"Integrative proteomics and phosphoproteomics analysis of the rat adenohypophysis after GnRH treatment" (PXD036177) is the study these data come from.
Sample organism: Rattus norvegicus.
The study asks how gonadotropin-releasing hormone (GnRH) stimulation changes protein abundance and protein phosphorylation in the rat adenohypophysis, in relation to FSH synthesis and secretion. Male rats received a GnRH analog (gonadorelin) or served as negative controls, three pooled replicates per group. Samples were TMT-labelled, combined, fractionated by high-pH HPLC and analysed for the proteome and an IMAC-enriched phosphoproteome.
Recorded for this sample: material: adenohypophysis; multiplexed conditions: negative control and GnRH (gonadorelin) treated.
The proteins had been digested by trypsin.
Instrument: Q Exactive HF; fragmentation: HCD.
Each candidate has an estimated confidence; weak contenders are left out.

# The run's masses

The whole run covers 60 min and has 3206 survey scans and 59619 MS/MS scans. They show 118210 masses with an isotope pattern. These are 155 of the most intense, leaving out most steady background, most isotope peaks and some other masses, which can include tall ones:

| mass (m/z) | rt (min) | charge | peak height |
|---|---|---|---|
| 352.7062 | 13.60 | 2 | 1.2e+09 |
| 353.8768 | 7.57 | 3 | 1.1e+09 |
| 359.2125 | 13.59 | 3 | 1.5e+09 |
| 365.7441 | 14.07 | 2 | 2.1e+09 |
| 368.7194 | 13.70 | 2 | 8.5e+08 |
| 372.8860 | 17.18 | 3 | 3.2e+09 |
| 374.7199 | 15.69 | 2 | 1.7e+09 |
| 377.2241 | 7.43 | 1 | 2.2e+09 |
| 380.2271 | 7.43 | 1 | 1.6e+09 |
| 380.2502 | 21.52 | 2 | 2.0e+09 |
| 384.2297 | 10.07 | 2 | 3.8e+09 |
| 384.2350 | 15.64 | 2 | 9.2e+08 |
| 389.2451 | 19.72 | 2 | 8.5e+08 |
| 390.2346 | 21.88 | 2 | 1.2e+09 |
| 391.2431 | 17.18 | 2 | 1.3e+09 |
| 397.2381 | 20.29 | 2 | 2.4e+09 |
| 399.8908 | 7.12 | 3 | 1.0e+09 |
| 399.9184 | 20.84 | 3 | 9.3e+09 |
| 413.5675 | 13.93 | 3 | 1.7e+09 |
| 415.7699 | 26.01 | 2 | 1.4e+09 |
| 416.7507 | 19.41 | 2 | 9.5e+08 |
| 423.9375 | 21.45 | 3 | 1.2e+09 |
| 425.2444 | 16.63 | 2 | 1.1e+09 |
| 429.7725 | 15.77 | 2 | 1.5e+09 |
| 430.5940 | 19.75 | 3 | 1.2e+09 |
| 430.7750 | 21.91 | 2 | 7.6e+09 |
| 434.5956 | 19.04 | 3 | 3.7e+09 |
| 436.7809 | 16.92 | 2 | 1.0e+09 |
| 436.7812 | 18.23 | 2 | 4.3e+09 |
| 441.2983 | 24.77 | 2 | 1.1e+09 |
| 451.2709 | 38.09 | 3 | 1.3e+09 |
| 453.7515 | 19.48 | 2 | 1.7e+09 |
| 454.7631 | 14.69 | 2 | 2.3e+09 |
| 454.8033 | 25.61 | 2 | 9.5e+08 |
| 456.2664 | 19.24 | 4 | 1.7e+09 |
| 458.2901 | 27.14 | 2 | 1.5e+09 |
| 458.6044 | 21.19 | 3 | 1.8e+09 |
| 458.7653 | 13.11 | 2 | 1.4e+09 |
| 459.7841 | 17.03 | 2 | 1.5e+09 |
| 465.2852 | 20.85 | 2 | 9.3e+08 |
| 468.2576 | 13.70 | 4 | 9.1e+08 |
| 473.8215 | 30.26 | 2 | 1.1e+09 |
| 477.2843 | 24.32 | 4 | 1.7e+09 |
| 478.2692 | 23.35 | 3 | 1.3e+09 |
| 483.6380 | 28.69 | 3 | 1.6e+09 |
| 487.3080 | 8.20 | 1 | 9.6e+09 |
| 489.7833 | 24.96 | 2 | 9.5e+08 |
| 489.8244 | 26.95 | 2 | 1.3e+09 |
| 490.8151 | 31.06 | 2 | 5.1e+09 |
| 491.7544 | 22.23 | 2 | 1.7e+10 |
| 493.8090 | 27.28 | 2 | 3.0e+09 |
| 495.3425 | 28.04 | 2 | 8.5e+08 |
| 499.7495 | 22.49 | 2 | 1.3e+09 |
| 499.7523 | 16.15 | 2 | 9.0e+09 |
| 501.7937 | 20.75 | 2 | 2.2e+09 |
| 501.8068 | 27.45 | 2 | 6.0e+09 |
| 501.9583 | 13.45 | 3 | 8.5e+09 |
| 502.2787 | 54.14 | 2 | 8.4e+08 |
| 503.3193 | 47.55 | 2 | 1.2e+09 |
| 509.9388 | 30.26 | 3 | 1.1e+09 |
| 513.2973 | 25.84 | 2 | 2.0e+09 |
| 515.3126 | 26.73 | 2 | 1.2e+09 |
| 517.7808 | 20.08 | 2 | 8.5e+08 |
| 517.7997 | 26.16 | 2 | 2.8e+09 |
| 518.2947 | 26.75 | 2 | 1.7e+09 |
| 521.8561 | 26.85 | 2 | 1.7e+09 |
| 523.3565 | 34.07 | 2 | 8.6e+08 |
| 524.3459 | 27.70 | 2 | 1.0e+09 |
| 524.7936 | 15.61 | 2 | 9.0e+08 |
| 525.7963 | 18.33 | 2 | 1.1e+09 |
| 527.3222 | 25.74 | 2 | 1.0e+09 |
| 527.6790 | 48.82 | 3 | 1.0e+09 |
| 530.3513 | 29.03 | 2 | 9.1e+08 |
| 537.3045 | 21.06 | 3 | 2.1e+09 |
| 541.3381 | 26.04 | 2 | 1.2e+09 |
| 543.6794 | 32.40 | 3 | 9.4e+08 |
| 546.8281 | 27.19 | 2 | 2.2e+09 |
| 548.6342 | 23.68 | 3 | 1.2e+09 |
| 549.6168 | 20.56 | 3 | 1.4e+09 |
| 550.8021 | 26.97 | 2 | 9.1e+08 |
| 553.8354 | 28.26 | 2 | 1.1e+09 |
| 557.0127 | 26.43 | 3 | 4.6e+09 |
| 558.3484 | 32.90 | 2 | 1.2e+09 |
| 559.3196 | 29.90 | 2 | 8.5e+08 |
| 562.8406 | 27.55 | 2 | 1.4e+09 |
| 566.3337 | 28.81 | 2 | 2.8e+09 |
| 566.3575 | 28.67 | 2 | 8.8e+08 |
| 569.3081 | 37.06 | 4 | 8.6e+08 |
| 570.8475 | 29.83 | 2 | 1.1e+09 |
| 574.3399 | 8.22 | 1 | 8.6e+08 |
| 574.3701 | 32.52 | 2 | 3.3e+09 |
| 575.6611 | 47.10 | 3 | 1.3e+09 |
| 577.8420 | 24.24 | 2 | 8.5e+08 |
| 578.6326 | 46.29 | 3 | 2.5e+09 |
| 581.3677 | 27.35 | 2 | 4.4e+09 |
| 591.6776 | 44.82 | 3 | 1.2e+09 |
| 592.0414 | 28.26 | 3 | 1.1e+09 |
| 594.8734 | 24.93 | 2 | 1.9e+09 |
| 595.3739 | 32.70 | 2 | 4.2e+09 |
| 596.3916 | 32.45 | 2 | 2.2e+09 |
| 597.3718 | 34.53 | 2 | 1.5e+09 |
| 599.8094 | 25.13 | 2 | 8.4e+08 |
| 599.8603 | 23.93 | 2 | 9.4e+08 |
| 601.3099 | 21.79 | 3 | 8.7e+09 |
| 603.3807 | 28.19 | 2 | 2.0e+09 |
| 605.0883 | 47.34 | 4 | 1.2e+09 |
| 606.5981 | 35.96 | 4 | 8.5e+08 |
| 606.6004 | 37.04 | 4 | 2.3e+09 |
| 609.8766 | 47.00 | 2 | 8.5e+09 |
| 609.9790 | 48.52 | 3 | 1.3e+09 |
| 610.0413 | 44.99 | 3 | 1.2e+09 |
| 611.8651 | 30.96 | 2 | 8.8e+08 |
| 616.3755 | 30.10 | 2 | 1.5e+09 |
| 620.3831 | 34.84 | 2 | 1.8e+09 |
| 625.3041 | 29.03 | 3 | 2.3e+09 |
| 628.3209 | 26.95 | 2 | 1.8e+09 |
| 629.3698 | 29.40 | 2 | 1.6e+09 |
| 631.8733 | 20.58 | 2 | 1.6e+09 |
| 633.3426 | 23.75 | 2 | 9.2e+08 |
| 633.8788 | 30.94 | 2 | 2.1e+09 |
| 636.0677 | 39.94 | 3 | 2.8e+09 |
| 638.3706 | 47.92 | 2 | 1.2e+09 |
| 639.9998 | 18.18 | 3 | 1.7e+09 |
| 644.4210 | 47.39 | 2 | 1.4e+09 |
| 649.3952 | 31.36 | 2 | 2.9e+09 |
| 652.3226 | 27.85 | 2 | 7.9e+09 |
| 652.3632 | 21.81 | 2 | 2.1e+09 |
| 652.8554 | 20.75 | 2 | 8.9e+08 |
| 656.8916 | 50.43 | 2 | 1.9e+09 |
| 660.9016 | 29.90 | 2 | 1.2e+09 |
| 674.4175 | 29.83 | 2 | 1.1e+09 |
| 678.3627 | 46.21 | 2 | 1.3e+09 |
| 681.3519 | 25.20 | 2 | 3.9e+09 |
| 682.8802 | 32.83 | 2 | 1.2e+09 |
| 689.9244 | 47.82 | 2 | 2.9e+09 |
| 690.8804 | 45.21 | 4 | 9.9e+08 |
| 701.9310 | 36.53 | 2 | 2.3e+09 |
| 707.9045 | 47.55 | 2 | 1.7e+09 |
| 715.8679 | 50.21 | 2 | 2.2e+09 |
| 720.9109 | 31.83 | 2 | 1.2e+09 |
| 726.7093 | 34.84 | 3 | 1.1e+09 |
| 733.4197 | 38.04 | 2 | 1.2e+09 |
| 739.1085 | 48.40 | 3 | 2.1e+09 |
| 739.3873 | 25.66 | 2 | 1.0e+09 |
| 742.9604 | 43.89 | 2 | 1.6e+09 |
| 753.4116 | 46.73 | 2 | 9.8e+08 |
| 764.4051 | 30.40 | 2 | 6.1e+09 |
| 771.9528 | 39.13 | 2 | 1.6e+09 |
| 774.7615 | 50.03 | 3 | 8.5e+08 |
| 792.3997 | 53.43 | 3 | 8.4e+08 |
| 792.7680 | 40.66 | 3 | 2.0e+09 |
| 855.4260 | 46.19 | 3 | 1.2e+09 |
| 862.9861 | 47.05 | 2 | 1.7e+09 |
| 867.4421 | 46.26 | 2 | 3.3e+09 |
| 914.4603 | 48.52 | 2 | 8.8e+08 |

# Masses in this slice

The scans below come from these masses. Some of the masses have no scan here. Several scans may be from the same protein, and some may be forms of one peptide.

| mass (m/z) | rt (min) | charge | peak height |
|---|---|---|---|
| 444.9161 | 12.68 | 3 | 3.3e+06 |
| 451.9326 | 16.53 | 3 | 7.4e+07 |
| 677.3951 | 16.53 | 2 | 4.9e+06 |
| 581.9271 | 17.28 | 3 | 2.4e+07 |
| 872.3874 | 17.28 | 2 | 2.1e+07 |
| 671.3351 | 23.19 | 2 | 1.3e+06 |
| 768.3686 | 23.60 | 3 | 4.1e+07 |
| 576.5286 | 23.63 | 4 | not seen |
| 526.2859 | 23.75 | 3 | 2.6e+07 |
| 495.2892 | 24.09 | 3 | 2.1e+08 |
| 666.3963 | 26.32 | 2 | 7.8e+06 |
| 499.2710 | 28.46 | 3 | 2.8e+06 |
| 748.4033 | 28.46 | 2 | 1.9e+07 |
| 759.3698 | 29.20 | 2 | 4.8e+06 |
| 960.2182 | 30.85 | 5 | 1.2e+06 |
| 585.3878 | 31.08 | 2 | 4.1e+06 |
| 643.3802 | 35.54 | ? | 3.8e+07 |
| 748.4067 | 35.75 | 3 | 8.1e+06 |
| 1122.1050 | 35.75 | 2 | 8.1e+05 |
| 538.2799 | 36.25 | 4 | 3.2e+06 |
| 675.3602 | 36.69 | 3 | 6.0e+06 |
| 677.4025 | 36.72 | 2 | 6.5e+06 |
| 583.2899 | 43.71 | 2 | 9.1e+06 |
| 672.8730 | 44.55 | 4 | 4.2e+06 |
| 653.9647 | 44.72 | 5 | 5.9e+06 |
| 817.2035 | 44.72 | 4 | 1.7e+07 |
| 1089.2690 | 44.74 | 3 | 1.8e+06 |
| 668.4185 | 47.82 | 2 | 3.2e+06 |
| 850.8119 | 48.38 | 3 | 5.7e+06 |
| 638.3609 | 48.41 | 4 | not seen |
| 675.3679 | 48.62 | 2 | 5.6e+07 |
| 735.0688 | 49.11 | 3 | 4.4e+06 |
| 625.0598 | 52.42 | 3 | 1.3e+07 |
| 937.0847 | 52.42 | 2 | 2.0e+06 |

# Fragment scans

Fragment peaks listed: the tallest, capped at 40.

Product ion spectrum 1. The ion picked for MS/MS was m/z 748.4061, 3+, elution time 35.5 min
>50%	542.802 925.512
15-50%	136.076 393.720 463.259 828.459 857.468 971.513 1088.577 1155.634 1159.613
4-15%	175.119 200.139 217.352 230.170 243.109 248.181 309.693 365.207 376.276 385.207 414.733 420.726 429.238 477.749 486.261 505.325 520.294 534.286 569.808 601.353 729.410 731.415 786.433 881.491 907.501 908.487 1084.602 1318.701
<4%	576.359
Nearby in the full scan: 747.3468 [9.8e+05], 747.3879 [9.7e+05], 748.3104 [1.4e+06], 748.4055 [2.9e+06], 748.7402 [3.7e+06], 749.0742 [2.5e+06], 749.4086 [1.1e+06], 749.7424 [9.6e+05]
Leading candidate: (+229.16)-VTGNQGANIAYPPGSTPTIR
ID confidence: 0.99
Other contenders: -
Source protein: Heparan sulfate proteoglycan 2 (Hspg2, F1LTJ5)
Fragment annotation:
925.51,y9
463.26,y9^2
971.51,b8
828.46,y8
136.08,Y immonium
1088.58,y10
857.47,b7
1159.61,y11
1155.63,b10
414.73,y8^2
729.41,b5
230.17,tag ion
601.35,b4
786.43,b6
1318.70,b11
1084.60,b9
175.12,y1
908.49,y9-NH3
243.11,int. NQ
907.50,y9-H2O

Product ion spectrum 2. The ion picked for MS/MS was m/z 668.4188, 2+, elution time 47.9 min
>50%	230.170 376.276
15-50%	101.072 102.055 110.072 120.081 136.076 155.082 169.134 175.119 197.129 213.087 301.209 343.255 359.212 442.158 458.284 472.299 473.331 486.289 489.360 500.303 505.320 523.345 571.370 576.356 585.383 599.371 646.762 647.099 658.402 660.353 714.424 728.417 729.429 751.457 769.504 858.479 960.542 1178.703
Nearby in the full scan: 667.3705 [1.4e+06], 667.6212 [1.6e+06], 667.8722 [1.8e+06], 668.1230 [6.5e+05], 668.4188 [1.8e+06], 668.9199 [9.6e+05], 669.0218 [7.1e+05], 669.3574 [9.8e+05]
Leading candidate: (+229.16)-ELIEVFK(+229.16)
ID confidence: 0.98
Other contenders: -
Source protein: SWI/SNF-related matrix-associated actin-dependent regulator of chromatin subfamily A-like protein 1 (Smarcal1, B4F769)
Fragment annotation:
230.17,tag ion
376.28,y1
120.08,F immonium
102.06,E immonium
359.21,b1
714.42,b4
472.30,b2
523.35,y2
751.46,y4
585.38,b3
Likely also present: (+229.16)-QAGIEPGPDTYLALLNAHAEK(+229.16) (4+), giving b3 486.29, y2 505.32, y3 576.36, b4 599.37, b5 728.42

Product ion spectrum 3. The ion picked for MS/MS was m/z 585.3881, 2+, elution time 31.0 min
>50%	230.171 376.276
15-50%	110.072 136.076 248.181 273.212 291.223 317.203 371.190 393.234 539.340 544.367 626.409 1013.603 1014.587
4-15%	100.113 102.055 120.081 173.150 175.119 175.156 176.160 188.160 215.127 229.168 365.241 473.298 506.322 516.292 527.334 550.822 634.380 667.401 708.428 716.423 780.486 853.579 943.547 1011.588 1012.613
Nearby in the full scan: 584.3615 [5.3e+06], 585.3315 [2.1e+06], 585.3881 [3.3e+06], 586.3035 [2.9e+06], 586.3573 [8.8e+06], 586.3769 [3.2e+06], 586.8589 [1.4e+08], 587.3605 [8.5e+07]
Leading candidate: (+229.16)-SPLVPAK(+229.16)
ID confidence: 0.90
Other contenders: -
Source protein: Phosphatase and actin regulator 4 (Phactr4, A0A8I6AQY6)
Fragment annotation:
230.17,tag ion
376.28,y1
544.37,y3
317.20,b1
626.41,b4
853.58,y6

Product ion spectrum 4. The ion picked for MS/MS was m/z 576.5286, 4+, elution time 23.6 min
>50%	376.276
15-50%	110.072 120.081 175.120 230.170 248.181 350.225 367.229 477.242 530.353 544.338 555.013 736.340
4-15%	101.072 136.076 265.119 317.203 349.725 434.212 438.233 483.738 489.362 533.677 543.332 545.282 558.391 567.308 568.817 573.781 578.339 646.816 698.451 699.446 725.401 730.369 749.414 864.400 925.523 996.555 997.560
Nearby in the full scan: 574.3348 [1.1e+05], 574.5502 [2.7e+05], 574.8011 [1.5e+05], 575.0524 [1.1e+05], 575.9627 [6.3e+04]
Leading candidate: (+229.16)-HPGEVC(+57.02)GPTQFQC(+57.02)VSTNR
ID confidence: 0.90
Other contenders: -
Source protein: Heparan sulfate proteoglycan 2 (Hspg2, F1LTJ5)
Fragment annotation:
230.17,tag ion
120.08,F immonium
110.07,H immonium
736.34,y6
175.12,y1
477.24,y4
367.23,b1
483.74,b7^2
101.07,Q immonium
573.78,b9-H2O^2
749.41,b5
864.40,y7
646.82,b10^2

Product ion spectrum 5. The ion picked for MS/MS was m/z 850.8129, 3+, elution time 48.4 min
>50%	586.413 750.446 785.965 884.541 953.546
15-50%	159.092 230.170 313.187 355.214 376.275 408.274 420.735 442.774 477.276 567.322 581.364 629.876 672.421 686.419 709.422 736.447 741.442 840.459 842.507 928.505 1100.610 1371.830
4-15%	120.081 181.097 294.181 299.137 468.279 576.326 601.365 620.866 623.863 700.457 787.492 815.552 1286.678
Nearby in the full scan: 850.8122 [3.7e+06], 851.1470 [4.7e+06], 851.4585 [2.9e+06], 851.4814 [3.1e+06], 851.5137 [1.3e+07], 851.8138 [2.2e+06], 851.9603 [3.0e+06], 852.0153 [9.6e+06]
Leading candidate: (+229.16)-THIQMLPTLWSEPSNPLK(+229.16)
ID confidence: 0.99
Other contenders: -
Source protein: Immunoglobulin superfamily member 1 (Igsf1, Q925N6)
Fragment annotation:
884.54,y6
586.41,y3
953.55,b6
376.28,y1
420.74,b5^2
477.28,b6^2
567.32,b8-H2O^2
840.46,b5
355.21,b4^2
230.17,tag ion
1100.61,y8
159.09,W immonium
442.77,y6^2
709.42,b4
581.36,b3
700.46,y4
623.86,b9-H2O^2
787.49,y5
299.14,int. PSN
576.33,b8^2
468.28,b2

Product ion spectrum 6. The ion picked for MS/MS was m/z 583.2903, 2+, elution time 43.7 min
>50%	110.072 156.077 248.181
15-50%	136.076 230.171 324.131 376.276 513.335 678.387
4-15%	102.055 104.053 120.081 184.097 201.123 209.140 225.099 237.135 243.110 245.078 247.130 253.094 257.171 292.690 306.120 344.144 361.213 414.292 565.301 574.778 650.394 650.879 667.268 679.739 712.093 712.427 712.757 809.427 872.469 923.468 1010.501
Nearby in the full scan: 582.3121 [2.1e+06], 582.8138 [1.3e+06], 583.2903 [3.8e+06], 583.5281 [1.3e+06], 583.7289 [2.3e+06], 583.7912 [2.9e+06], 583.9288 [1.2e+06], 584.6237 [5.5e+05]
Leading candidate: (+229.16)-MFGLMNSH
ID confidence: 0.99
Other contenders: -
Source protein: Heparan sulfate proteoglycan 2 (Hspg2, F1LTJ5)
Fragment annotation:
110.07,H immonium
156.08,y1
230.17,tag ion
678.39,b4
243.11,y2
565.30,b3
809.43,b5
923.47,b6
225.10,y2-H2O
120.08,F immonium
104.05,M immonium
361.21,b1
650.39,a4
1010.50,b7
574.78,p-NH3^2

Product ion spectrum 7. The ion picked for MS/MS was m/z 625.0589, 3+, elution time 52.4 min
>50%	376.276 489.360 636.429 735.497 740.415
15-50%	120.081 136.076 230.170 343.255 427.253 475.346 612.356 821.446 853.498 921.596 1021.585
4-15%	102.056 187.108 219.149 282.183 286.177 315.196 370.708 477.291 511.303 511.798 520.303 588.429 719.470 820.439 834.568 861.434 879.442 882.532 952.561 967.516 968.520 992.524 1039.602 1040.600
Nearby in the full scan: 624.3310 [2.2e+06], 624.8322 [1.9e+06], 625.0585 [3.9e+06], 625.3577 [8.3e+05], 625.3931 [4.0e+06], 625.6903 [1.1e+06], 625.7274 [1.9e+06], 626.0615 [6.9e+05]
Leading candidate: (+229.16)-IPGDQIVSVVFIK(+229.16)
ID confidence: 0.99
Other contenders: -
Source protein: Heparan sulfate proteoglycan 2 (Hspg2, F1LTJ5)
Fragment annotation:
740.42,b5
636.43,y3
376.28,y1
489.36,y2
735.50,y4
120.08,F immonium
853.50,b6
343.26,b1
1021.59,b8-H2O
612.36,b4
921.60,y6
230.17,tag ion
187.11,int. VS
834.57,y5
952.56,b7
1040.60,b8 isotope
1039.60,b8
286.18,int. VSV

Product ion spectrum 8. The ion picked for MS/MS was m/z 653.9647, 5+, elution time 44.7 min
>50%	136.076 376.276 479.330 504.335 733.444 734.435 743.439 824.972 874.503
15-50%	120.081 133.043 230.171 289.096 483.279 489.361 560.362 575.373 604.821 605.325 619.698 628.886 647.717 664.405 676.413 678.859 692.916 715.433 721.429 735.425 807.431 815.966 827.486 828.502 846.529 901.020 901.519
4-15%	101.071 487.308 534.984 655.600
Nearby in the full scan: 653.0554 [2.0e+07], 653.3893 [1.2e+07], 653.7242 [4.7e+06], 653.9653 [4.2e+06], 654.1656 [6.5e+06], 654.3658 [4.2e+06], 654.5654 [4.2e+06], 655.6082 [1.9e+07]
Leading candidate: (+229.16)-IASVK(+229.16)PSDAGTYVC(+57.02)QAQNALGTAQK(+229.16)
ID confidence: 0.99
Other contenders: -
Source protein: Heparan sulfate proteoglycan 2 (Hspg2, F1LTJ5)
Fragment annotation:
376.28,y1
824.97,b12^2
734.44,b11-H2O^2
743.44,b11^2
504.34,y2
136.08,Y immonium
479.33,b5^2
733.44,y5
874.50,b13^2
230.17,tag ion
575.37,y3
692.92,b10^2
628.89,b8^2
715.43,y5-H2O
815.97,b12-H2O^2
289.10,int. C(+57.02)Q
133.04,C(cam) immonium
846.53,y6
664.41,b9^2
487.31,y2-NH3
101.07,Q immonium

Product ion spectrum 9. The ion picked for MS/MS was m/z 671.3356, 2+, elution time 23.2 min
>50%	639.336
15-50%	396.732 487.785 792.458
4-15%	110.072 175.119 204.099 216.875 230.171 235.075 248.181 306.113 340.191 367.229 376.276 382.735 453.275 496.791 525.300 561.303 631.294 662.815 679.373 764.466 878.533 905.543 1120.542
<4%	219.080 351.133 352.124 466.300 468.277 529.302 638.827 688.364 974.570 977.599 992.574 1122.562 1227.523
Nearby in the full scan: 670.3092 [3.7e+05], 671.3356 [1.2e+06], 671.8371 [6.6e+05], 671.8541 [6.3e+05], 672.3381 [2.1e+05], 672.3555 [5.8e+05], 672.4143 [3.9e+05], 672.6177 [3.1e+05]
Leading candidate: (+229.16)-C(+57.02)QGIFQGM(+15.99)R
ID confidence: 0.90
Other contenders: -
Source protein: Immunoglobulin superfamily member 1 (Igsf1, Q925N6)
Fragment annotation:
639.34,p-CH4SO^2
230.17,tag ion
175.12,y1
662.82,p-NH3^2
688.36,b4

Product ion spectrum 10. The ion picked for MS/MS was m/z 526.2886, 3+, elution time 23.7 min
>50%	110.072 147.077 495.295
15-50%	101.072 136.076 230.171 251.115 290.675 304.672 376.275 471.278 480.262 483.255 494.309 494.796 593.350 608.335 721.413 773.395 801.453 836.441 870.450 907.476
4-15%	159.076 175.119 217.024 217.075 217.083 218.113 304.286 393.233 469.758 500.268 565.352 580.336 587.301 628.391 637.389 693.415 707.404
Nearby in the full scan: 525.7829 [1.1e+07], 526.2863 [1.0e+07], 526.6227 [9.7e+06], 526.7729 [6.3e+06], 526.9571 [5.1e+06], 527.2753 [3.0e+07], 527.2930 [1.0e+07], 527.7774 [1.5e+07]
Leading candidate: (+229.16)-GPSHVPSVSPPMR
ID confidence: 0.99
Other contenders: -
Source protein: Heparan sulfate proteoglycan 2 (Hspg2, F1LTJ5)
Fragment annotation:
110.07,H immonium
870.45,y8
608.34,b4
230.17,tag ion
471.28,b3
304.67,b4^2
773.40,y7
500.27,y4
587.30,y5
175.12,y1
580.34,a4
707.40,b5

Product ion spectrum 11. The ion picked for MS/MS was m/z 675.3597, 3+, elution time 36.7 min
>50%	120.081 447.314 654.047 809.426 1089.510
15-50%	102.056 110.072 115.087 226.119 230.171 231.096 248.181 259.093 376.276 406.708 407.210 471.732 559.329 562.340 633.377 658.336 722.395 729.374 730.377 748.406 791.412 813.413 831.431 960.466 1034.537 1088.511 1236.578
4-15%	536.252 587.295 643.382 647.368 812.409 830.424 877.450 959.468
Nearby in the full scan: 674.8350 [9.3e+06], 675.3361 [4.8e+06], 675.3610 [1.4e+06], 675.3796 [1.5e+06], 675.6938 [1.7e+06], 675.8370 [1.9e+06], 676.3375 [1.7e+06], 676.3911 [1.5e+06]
Leading candidate: (+229.16)-SIEYSPQLEDAN(+0.98)AK(+229.16)
ID confidence: 0.99
Other contenders: -
Source protein: Heparan sulfate proteoglycan 2 (Hspg2, F1LTJ5)
Fragment annotation:
809.43,b5
447.31,y2
562.34,y3
376.28,y1
102.06,E immonium
230.17,tag ion
722.40,b4
1034.54,b7
633.38,y4
559.33,b3
748.41,y5
791.41,b5-H2O
877.45,y6

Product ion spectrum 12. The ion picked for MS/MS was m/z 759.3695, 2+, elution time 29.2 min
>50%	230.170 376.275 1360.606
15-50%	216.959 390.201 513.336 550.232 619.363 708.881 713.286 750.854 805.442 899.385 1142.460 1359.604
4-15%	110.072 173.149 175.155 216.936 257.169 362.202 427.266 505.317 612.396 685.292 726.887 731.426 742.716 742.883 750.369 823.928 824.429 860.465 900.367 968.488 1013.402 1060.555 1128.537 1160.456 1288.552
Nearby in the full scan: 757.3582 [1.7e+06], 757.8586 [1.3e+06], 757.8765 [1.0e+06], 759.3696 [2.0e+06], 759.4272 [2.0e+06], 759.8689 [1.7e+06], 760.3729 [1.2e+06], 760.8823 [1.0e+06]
Leading candidate: (+229.16)-C(+57.02)C(+57.02)YWNEK(+229.16)
ID confidence: 0.99
Other contenders: -
Source protein: Immunoglobulin superfamily member 1 (Igsf1, Q925N6)
Fragment annotation:
230.17,tag ion
376.28,y1
619.36,y3
750.85,p-NH3^2
805.44,y4
390.20,b1
899.39,b4
713.29,b3
1142.46,b6
550.23,b2
1128.54,y6
505.32,y2
685.29,a3
362.20,a1
750.37,p-H2O^2

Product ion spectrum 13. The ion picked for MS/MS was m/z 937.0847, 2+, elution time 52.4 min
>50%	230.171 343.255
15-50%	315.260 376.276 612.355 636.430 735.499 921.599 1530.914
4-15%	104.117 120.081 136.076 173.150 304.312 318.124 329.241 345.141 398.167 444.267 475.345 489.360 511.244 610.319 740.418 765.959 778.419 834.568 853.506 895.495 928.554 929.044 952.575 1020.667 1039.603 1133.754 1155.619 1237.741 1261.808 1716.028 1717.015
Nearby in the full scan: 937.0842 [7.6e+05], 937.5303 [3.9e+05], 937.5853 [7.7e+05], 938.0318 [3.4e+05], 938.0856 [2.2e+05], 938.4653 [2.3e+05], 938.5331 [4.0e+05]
The same neutral mass as scan 7, at another charge and at about the same time. The peaks in common include scan 7's b7, b8, y1, y2, y3, y4, y5 and y6.
Leading candidate: (+229.16)-IPGDQIVSVVFIK(+229.16)
ID confidence: 0.99
Other contenders: -
Source protein: Heparan sulfate proteoglycan 2 (Hspg2, F1LTJ5)
Fragment annotation:
343.26,b1
230.17,tag ion
376.28,y1
315.26,a1
1530.91,y12
612.36,b4
636.43,y3
921.60,y6
735.50,y4
765.96,y12^2
489.36,y2
1020.67,y7
610.32,int. PGDQIV
398.17,int. PGDQ
1261.81,y9
1237.74,b10
834.57,y5
853.51,b6
952.58,b7
120.08,F immonium
740.42,b5
1133.75,y8
1039.60,b8

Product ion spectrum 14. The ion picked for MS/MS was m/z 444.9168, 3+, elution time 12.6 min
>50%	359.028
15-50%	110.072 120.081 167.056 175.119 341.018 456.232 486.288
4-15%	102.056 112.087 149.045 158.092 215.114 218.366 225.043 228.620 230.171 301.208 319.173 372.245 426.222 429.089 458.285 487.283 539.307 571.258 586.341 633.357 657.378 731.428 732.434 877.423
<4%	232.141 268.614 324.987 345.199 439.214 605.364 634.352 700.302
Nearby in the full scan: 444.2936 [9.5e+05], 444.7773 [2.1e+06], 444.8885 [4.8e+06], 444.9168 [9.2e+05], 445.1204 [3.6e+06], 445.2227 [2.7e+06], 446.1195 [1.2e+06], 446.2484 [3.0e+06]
Leading candidate: (+229.16)-DLQAHINHR
ID confidence: 0.99
Other contenders: -
Source protein: E3 ubiquitin-protein ligase Hakai (Cbll1, A0ABK0LJ47)
Fragment annotation:
110.07,H immonium
175.12,y1
657.38,b4
539.31,y4
230.17,tag ion
158.09,y1-NH3
426.22,y3
458.29,b2
586.34,b3
112.09,R-NH3 immonium
345.20,b1

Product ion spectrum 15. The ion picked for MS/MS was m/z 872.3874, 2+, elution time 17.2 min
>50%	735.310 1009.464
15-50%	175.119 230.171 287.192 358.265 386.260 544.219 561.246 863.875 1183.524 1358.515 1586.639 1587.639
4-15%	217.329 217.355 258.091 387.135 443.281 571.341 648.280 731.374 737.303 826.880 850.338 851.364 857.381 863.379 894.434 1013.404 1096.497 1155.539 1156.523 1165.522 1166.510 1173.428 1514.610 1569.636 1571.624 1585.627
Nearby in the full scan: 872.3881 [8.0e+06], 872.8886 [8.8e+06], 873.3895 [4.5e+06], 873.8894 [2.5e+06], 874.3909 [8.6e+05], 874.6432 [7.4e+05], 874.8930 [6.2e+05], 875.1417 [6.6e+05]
Leading candidate: (+229.16)-GVGQC(+57.02)YDSSPC(+57.02)ER
ID confidence: 0.99
Other contenders: -
Source protein: Heparan sulfate proteoglycan 2 (Hspg2, F1LTJ5)
Fragment annotation:
735.31,y6
1009.46,b7
175.12,y1
544.22,y4-NH3
1183.52,b9
863.88,p-NH3^2
230.17,tag ion
386.26,b2
287.19,b1
358.27,a2
1358.52,y11
561.25,y4
571.34,b4
863.38,p-H2O^2
731.37,b5
1096.50,b8
443.28,b3
1173.43,y9
258.09,int. PC(+57.02)
894.43,b6
850.34,y7
387.14,int. PC(+57.02)E
1165.52,b9-H2O
1155.54,a9
648.28,y5
1013.40,y8
1166.51,b9-NH3

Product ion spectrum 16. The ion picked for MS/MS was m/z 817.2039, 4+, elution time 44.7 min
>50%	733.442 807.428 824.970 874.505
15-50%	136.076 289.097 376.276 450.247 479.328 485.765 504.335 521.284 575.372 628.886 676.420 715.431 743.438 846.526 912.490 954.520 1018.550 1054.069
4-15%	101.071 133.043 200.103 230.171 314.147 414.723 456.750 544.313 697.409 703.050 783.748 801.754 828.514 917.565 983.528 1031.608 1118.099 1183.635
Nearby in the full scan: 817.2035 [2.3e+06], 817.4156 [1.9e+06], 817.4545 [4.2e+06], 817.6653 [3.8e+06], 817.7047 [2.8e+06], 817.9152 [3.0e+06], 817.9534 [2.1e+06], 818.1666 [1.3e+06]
The same neutral mass as scan 8, in a different charge state and at about the same time. Shared peaks include that scan's b11^2, b12^2, b13^2, y1, y2, y3, y5 and y6.
Leading candidate: (+229.16)-IASVK(+229.16)PSDAGTYVC(+57.02)QAQNALGTAQK(+229.16)
ID confidence: 0.99
Other contenders: -
Source protein: Heparan sulfate proteoglycan 2 (Hspg2, F1LTJ5)
Fragment annotation:
733.44,y5
874.51,b13^2
824.97,b12^2
504.34,y2
575.37,y3
846.53,y6
376.28,y1
743.44,b11^2
954.52,b14^2
1054.07,b16^2
1018.55,b15^2
676.42,y4
628.89,b8^2
136.08,Y immonium
479.33,b5^2
289.10,int. C(+57.02)Q
715.43,y5-H2O
230.17,tag ion
917.57,y7
314.15,int. AQN
133.04,C(cam) immonium
1031.61,y8
101.07,Q immonium
1118.10,b17^2
828.51,y6-H2O
200.10,int. QA

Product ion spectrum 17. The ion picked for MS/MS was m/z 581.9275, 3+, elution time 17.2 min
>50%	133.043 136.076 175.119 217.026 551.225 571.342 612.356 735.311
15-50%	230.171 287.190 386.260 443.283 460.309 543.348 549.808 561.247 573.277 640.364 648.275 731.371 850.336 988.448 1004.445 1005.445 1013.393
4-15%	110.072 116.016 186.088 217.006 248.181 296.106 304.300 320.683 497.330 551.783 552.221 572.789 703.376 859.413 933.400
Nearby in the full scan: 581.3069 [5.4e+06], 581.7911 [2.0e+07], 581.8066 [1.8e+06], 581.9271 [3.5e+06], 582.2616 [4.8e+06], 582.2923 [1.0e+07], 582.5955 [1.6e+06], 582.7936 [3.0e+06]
The same neutral mass as scan 15, at another charge and at about the same time. Shared peaks include scan 15's b4, b5, y1, y4, y5, y6, y7 and y8.
Leading candidate: (+229.16)-GVGQC(+57.02)YDSSPC(+57.02)ER
ID confidence: 0.99
Other contenders: -
Source protein: Heparan sulfate proteoglycan 2 (Hspg2, F1LTJ5)
Fragment annotation:
136.08,Y immonium
175.12,y1
571.34,b4
735.31,y6
133.04,C(cam) immonium
561.25,y4
850.34,y7
731.37,b5
386.26,b2
230.17,tag ion
443.28,b3
1013.39,y8
287.19,b1
648.28,y5
543.35,a4
703.38,a5
186.09,int. GQ
Likely also present: (+229.16)-GPLDC(+57.02)SER (2+), giving b3 497.33, y4 551.23, b4 612.36, b6 859.41

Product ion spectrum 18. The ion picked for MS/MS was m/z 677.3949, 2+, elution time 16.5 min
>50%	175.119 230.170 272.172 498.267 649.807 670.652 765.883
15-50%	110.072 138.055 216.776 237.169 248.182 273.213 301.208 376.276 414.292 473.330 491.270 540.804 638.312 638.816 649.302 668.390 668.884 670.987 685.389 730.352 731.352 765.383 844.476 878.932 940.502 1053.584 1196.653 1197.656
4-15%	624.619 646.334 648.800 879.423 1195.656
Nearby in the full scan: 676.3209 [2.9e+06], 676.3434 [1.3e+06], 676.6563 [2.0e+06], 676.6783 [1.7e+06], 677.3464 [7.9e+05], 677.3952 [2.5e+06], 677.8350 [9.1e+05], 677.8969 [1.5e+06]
Leading candidate: (+229.16)-ALSSAGQHVVR
ID confidence: 0.99
Other contenders: -
Source protein: Heparan sulfate proteoglycan 2 (Hspg2, F1LTJ5)
Fragment annotation:
175.12,y1
230.17,tag ion
301.21,b1
668.88,p-NH3^2
110.07,H immonium
491.27,b8^2
473.33,a3
940.50,y9
668.39,p-H2O^2
1053.58,y10
844.48,b7
540.80,b9^2
273.21,a1
414.29,b2

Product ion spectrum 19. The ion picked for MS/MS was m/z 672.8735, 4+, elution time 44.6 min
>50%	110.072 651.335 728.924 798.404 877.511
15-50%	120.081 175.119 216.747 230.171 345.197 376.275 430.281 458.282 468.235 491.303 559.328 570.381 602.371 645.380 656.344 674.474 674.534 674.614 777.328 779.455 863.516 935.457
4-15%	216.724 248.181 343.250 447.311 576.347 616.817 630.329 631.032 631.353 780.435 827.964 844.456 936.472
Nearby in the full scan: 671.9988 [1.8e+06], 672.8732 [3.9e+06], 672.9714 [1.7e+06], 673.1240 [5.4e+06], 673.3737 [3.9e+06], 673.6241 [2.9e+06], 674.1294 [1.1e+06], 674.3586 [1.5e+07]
Leading candidate: (+229.16)-INILGEK(+229.16)DDTPVHFC(+57.02)DK(+229.16)
ID confidence: 0.99
Other contenders: -
Source protein: E3 ubiquitin-protein ligase Hakai (Cbll1, A0ABK0LJ47)
Fragment annotation:
110.07,H immonium
798.40,y4
651.34,y3
877.51,b12^2
728.92,b9^2
230.17,tag ion
376.28,y1
468.24,y5^2
779.46,b10^2
491.30,y2
935.46,y5
120.08,F immonium
570.38,b3
631.03,b13^3
616.82,y8^2
827.96,b11^2
343.25,b1

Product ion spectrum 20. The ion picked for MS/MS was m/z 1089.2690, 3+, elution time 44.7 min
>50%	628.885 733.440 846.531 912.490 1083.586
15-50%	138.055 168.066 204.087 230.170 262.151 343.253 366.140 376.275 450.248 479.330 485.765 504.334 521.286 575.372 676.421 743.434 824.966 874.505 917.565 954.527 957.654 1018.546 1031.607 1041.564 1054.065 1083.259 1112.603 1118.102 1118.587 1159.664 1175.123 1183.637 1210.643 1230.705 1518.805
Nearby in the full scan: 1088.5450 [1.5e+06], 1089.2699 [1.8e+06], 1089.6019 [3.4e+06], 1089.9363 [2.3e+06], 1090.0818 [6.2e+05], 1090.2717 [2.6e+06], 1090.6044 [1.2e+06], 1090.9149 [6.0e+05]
The same neutral mass as scan 16, at another charge and at about the same time. Shared peaks include scan 16's y1, y2, y3, y4, y5, y6, y7 and y8.
Leading candidate: (+229.16)-IASVK(+229.16)PSDAGTYVC(+57.02)QAQNALGTAQK(+229.16)
ID confidence: 0.99
Other contenders: -
Source protein: Heparan sulfate proteoglycan 2 (Hspg2, F1LTJ5)
Fragment annotation:
733.44,y5
628.89,b8^2
1083.59,p-NH3^3
846.53,y6
230.17,tag ion
1018.55,b15^2
376.28,y1
917.57,y7
1031.61,y8
874.51,b13^2
824.97,b12^2
1210.64,b19^2
1175.12,b18^2
1054.07,b16^2
575.37,y3
743.43,b11^2
1159.66,y9
1118.10,b17^2
676.42,y4
954.53,b14^2
1230.71,y10
1518.81,y12
504.33,y2
957.65,b5
479.33,b5^2
343.25,b1
1083.26,p-H2O^3

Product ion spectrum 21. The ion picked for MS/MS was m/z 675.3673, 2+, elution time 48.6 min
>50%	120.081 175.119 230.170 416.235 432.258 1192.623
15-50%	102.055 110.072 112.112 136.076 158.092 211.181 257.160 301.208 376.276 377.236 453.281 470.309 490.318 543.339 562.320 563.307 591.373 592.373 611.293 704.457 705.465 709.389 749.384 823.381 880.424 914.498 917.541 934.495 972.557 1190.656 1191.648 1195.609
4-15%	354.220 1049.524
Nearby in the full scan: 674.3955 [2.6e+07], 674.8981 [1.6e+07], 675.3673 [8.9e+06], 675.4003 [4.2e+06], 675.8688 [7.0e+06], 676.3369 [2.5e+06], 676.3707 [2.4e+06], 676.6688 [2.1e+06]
Leading candidate: (+229.16)-ADFWMPVVR
ID confidence: 0.99
Other contenders: -
Source protein: Immunoglobulin superfamily member 1 (Igsf1, Q925N6)
Fragment annotation:
175.12,y1
230.17,tag ion
120.08,F immonium
416.24,b2
880.42,b5
934.50,y7
749.38,b4
563.31,b3
158.09,y1-NH3
453.28,y4-NH3
470.31,y4
257.16,y2-NH3
301.21,b1
1049.52,y8

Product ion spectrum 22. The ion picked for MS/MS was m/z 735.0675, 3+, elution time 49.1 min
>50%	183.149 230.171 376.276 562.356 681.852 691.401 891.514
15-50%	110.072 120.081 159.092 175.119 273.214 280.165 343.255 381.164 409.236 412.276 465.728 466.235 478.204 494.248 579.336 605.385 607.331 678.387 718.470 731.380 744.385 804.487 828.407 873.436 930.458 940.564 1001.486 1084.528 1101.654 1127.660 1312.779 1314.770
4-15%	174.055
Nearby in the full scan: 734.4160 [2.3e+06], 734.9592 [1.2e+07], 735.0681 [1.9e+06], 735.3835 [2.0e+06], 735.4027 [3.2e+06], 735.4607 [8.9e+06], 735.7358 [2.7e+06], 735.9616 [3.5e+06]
Leading candidate: (+229.16)-C(+47.98)LIHEGATPISLEWK(+229.16)
ID confidence: 0.90
Other contenders: -
Source protein: Heparan sulfate proteoglycan 2 (Hspg2, F1LTJ5)
Fragment annotation:
562.36,y2
376.28,y1
691.40,y3
230.17,tag ion
891.51,y5
494.25,b2
381.16,b1
1084.53,b8-H2O
579.34,a3
110.07,H immonium
465.73,b6^2
159.09,W immonium
804.49,y4
1001.49,b7
1101.65,y7
744.39,b4
873.44,b5
607.33,b3
930.46,b6

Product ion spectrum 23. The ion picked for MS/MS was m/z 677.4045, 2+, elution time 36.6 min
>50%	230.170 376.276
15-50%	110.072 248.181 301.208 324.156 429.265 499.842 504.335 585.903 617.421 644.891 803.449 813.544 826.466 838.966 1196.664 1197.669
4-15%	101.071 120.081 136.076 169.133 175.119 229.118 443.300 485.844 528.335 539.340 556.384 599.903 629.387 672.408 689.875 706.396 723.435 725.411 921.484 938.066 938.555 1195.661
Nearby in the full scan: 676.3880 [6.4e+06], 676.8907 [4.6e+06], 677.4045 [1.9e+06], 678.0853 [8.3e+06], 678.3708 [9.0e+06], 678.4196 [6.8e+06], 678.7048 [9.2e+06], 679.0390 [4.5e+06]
Leading candidate: (+229.16)-AQVTWYK(+229.16)
ID confidence: 0.99
Other contenders: -
Source protein: Heparan sulfate proteoglycan 2 (Hspg2, F1LTJ5)
Fragment annotation:
230.17,tag ion
376.28,y1
429.27,b2
826.47,y4
301.21,b1
101.07,Q immonium
539.34,y2
136.08,Y immonium
528.34,b3
629.39,b4

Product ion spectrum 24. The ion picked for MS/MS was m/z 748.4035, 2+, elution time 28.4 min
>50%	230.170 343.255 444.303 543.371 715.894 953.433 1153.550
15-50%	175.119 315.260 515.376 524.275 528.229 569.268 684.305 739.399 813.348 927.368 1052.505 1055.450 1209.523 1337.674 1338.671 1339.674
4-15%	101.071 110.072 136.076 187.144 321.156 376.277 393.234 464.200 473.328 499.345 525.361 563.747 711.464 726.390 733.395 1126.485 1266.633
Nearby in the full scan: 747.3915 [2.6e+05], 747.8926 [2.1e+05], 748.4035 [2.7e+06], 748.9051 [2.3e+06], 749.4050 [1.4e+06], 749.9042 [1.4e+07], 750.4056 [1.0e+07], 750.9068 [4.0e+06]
Leading candidate: (+229.16)-ITVPASEGSSYR
ID confidence: 0.99
Other contenders: -
Source protein: Heparan sulfate proteoglycan 2 (Hspg2, F1LTJ5)
Fragment annotation:
953.43,y9
230.17,tag ion
543.37,b3
343.26,b1
1153.55,y11
444.30,b2
315.26,a1
569.27,y5
175.12,y1
739.40,p-H2O^2
1052.51,y10
515.38,a3
525.36,b3-H2O
711.46,b5
321.16,y2-NH3
136.08,Y immonium

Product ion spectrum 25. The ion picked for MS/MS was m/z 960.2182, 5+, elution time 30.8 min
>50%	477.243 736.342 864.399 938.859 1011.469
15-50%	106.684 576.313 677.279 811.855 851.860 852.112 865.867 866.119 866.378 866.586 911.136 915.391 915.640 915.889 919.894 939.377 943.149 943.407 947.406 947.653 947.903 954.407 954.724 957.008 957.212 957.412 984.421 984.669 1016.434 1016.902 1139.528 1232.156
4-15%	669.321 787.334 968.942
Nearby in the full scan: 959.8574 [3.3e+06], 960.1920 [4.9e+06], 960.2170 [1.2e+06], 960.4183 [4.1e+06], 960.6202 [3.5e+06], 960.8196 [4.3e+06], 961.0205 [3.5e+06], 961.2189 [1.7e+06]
Against scan 4, this peptide measures about 2493.97 Da heavier. Shared peaks include scan 4's y4, y6 and y7.
Leading candidate: (+229.16)-C(+57.02)DGDFDC(+57.02)EDHTDEANC(+57.02)PVK(+229.16)HPGEVC(+57.02)GPTQFQC(+57.02)VSTNR
ID confidence: 0.90
Other contenders: -
Source protein: Heparan sulfate proteoglycan 2 (Hspg2, F1LTJ5)
Fragment annotation:
1011.47,y8
736.34,y6
864.40,y7
477.24,y4
576.31,y5
954.41,b20^3
1139.53,y9
677.28,b4
939.38,b6
669.32,y11^2
968.94,y17^2

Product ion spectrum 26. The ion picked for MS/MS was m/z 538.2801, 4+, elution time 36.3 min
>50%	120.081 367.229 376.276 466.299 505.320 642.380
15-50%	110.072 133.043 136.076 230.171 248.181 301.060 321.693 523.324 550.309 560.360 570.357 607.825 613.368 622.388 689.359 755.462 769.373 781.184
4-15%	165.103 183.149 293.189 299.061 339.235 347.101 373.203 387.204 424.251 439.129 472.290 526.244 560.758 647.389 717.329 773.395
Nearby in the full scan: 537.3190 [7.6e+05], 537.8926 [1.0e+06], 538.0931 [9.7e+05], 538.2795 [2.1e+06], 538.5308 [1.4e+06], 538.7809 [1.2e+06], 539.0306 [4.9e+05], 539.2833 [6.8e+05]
Leading candidate: (+229.16)-HVFC(+57.02)YDC(+57.02)AILHEK(+229.16)
ID confidence: 0.99
Other contenders: -
Source protein: E3 ubiquitin-protein ligase Hakai (Cbll1, A0ABK0LJ47)
Fragment annotation:
120.08,F immonium
367.23,b1
466.30,b2
642.38,y3
376.28,y1
505.32,y2
110.07,H immonium
755.46,y4
133.04,C(cam) immonium
136.08,Y immonium
230.17,tag ion
613.37,b3
321.69,y3^2
607.83,y8^2
689.36,y9^2
550.31,y7^2
769.37,y10^2
347.10,int. DC(+57.02)A
339.24,a1
387.20,b4^2
773.40,b4
439.13,int. C(+57.02)YD
526.24,b6^2

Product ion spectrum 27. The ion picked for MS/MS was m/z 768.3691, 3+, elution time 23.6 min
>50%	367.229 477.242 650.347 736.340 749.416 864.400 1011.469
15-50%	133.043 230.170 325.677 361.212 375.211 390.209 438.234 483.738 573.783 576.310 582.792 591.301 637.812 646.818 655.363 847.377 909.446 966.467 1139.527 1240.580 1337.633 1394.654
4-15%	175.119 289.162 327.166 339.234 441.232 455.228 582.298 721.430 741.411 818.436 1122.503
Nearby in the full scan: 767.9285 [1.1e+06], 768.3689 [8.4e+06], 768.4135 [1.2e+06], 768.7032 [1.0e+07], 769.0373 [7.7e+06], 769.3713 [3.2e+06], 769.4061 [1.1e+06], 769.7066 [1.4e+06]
The same neutral mass as scan 4, in a different charge state and at about the same time. Shared peaks include scan 4's b1, b5, b7^2, b10^2, y1, y4, y6 and y7.
Leading candidate: (+229.16)-HPGEVC(+57.02)GPTQFQC(+57.02)VSTNR
ID confidence: 0.99
Other contenders: -
Source protein: Heparan sulfate proteoglycan 2 (Hspg2, F1LTJ5)
Fragment annotation:
367.23,b1
1011.47,y8
864.40,y7
736.34,y6
477.24,y4
749.42,b5
650.35,b4
325.68,b4^2
966.47,b7
909.45,b6
1139.53,y9
576.31,y5
573.78,b9-H2O^2
483.74,b7^2
646.82,b10^2
1394.65,y12
375.21,b5^2
582.79,b9^2
133.04,C(cam) immonium
230.17,tag ion
390.21,y3
1240.58,y10
637.81,b10-H2O^2
847.38,y7-NH3
1337.63,y11
455.23,b6^2
1122.50,y9-NH3
175.12,y1
339.23,a1
289.16,y2
327.17,int. PTQ

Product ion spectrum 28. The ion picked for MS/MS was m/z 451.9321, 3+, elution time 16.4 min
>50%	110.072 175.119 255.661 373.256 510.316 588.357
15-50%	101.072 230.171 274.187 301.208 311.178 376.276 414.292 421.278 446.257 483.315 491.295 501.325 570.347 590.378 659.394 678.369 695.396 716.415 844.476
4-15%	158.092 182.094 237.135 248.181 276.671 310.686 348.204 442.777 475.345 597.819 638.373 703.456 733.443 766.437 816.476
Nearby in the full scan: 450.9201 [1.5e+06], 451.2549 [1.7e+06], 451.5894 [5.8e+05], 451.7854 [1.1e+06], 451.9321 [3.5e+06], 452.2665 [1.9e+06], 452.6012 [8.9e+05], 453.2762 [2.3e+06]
Same neutral mass as scan 18, in a different charge state and at about the same time. The peaks in common include scan 18's b1, b2, b7 and y1.
Leading candidate: (+229.16)-ALSSAGQHVVR
ID confidence: 0.99
Other contenders: -
Source protein: Heparan sulfate proteoglycan 2 (Hspg2, F1LTJ5)
Fragment annotation:
110.07,H immonium
510.32,y4
373.26,y3
588.36,b4
175.12,y1
255.66,y4^2
570.35,b4-H2O
695.40,y6
716.42,b6
274.19,y2
501.33,b3
230.17,tag ion
844.48,b7
659.39,b5
414.29,b2
446.26,p-NH3^3
101.07,Q immonium
301.21,b1
311.18,y5-NH3^2
483.32,b3-H2O
678.37,y6-NH3
638.37,y5
348.20,y6^2
158.09,y1-NH3
237.14,int. HV
766.44,y7
816.48,a7

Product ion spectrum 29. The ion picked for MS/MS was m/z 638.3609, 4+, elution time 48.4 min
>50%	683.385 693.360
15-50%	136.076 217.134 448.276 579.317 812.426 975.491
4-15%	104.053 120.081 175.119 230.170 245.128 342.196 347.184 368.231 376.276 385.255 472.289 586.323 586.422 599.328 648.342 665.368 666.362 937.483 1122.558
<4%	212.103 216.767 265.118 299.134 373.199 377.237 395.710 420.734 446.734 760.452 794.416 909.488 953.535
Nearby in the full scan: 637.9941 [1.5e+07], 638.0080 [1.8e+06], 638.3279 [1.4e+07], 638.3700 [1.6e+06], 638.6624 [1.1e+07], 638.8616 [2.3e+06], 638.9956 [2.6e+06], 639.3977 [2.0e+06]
Same neutral mass as scan 5, at another charge and at about the same time. Shared peaks include scan 5's b5^2, b6, y1 and y3.
Leading candidate: (+229.16)-THIQMLPTLWSEPSNPLK(+229.16)
ID confidence: 0.60
Other contenders: another sequence or form (confidence 0.40)
Source protein: Immunoglobulin superfamily member 1 (Igsf1, Q925N6), if the peptide is right
Fragment annotation:
586.42,y3
376.28,y1
230.17,tag ion
104.05,M immonium
953.54,b6
420.73,b5^2
Likely also present: (+229.16)-FAMNPFYEPNSPIR (3+), giving y1 175.12, y3 385.26, b2 448.28, y4 472.29, b3 579.32, y6 683.39, b4 693.36, y7 812.43, b6 937.48, y8 975.49, y9 1122.56

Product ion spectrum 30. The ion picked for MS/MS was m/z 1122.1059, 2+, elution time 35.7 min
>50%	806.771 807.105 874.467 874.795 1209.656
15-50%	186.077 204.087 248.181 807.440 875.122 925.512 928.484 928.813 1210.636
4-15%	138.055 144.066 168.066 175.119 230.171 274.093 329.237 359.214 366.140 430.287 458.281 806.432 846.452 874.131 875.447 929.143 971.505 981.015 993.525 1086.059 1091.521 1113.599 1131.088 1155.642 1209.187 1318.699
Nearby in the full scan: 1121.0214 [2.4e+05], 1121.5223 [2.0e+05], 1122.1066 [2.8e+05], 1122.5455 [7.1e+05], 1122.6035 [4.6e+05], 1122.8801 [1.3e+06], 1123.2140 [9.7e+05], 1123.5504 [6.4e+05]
Same neutral mass as scan 1, in a different charge state and at about the same time. The peaks in common include scan 1's b8, b10, b11, y1 and y9.
Leading candidate: (+229.16)-VTGNQGANIAYPPGSTPTIR
ID confidence: 0.90
Other contenders: -
Source protein: Heparan sulfate proteoglycan 2 (Hspg2, F1LTJ5)
Fragment annotation:
925.51,y9
1318.70,b11
230.17,tag ion
1155.64,b10
1113.60,p-NH3^2
430.29,b2
175.12,y1
329.24,b1
971.51,b8

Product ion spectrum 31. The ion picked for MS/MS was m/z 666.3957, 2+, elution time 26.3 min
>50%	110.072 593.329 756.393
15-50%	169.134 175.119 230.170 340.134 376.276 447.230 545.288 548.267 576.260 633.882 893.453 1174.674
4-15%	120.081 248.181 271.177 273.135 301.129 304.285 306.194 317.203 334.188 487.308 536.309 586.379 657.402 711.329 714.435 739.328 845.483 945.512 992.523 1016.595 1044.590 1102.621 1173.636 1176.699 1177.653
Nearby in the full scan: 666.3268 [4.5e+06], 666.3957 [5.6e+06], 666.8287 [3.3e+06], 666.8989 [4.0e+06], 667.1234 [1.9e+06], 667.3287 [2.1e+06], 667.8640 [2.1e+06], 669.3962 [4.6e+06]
Leading candidate: (+229.16)-SGIVQSGSVIR
ID confidence: 0.90
Other contenders: -
Source protein: Heparan sulfate proteoglycan 2 (Hspg2, F1LTJ5)
Fragment annotation:
230.17,tag ion
175.12,y1
487.31,b3
317.20,b1
1044.59,b9
845.48,y8
271.18,y2-NH3
586.38,b4
714.44,b5
1016.60,a9

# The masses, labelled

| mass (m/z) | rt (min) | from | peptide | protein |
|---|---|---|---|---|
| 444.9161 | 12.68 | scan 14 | (+229.16)-DLQAHINHR | Cbll1 |
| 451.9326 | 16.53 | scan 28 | (+229.16)-ALSSAGQHVVR | Hspg2 |
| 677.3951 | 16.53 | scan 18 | (+229.16)-ALSSAGQHVVR | Hspg2 |
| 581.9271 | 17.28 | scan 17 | (+229.16)-GVGQC(+57.02)YDSSPC(+57.02)ER | Hspg2 |
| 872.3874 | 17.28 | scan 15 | (+229.16)-GVGQC(+57.02)YDSSPC(+57.02)ER | Hspg2 |
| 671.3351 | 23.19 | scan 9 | (+229.16)-C(+57.02)QGIFQGM(+15.99)R | Igsf1 |
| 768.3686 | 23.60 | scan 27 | (+229.16)-HPGEVC(+57.02)GPTQFQC(+57.02)VSTNR | Hspg2 |
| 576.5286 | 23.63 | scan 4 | (+229.16)-HPGEVC(+57.02)GPTQFQC(+57.02)VSTNR | Hspg2 |
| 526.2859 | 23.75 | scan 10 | (+229.16)-GPSHVPSVSPPMR | Hspg2 |
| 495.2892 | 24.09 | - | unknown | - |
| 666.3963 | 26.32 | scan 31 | (+229.16)-SGIVQSGSVIR | Hspg2 |
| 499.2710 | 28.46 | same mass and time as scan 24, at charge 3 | (+229.16)-ITVPASEGSSYR | Hspg2 |
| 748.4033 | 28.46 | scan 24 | (+229.16)-ITVPASEGSSYR | Hspg2 |
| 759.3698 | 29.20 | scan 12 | (+229.16)-C(+57.02)C(+57.02)YWNEK(+229.16) | Igsf1 |
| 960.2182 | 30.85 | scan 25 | (+229.16)-C(+57.02)DGDFDC(+57.02)EDHTDEANC(+57.02)PVK(+229.16)HPGEVC(+57.02)GPTQFQC(+57.02)VSTNR | Hspg2 |
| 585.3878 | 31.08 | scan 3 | (+229.16)-SPLVPAK(+229.16) | Phactr4 |
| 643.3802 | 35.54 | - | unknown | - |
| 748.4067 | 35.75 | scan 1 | (+229.16)-VTGNQGANIAYPPGSTPTIR | Hspg2 |
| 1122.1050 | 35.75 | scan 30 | (+229.16)-VTGNQGANIAYPPGSTPTIR | Hspg2 |
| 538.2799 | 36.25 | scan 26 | (+229.16)-HVFC(+57.02)YDC(+57.02)AILHEK(+229.16) | Cbll1 |
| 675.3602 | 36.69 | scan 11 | (+229.16)-SIEYSPQLEDAN(+0.98)AK(+229.16) | Hspg2 |
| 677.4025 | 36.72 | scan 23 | (+229.16)-AQVTWYK(+229.16) | Hspg2 |
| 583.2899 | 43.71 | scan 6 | (+229.16)-MFGLMNSH | Hspg2 |
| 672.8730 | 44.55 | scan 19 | (+229.16)-INILGEK(+229.16)DDTPVHFC(+57.02)DK(+229.16) | Cbll1 |
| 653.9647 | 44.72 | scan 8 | (+229.16)-IASVK(+229.16)PSDAGTYVC(+57.02)QAQNALGTAQK(+229.16) | Hspg2 |
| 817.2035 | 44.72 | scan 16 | (+229.16)-IASVK(+229.16)PSDAGTYVC(+57.02)QAQNALGTAQK(+229.16) | Hspg2 |
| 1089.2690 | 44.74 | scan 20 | (+229.16)-IASVK(+229.16)PSDAGTYVC(+57.02)QAQNALGTAQK(+229.16) | Hspg2 |
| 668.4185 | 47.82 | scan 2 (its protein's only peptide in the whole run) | (+229.16)-ELIEVFK(+229.16) | Smarcal1 (rests on one peptide) |
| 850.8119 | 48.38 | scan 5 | (+229.16)-THIQMLPTLWSEPSNPLK(+229.16) | Igsf1 |
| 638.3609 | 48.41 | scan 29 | (+229.16)-THIQMLPTLWSEPSNPLK(+229.16) (uncertain) | Igsf1, if the peptide is right |
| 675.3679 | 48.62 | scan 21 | (+229.16)-ADFWMPVVR | Igsf1 |
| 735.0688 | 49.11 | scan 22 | (+229.16)-C(+47.98)LIHEGATPISLEWK(+229.16) | Hspg2 |
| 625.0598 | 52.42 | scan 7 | (+229.16)-IPGDQIVSVVFIK(+229.16) | Hspg2 |
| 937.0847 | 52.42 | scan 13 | (+229.16)-IPGDQIVSVVFIK(+229.16) | Hspg2 |

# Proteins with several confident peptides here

- Scans 1, 4, 6, 7, 8, 10, 11, 13, 15, 16, 17, 18, 20, 22, 23, 24, 25, 27, 28, 30 and 31: 14 peptides of Heparan sulfate proteoglycan 2 (Hspg2, F1LTJ5). These scans cover residues 93-106, 126-138, 360-396, 1950-1960, 2290-2296, 2341-2360, 2637-2649, 3020-3031, 3056-3070, 3172-3179, 3184-3208, 3543-3553 and 4116-4128 of its 4408 residues.
- Scans 5, 9, 12 and 21: 4 peptides of Immunoglobulin superfamily member 1 (Igsf1, Q925N6). These scans cover residues 97-103, 192-209, 879-887 and 1101-1109 of its 1320 residues. Scan 29 may belong here too.
- Scans 14, 19 and 26: 3 peptides of E3 ubiquitin-protein ligase Hakai (Cbll1, A0ABK0LJ47). These scans cover residues 143-159, 175-187 and 229-237 of its 539 residues.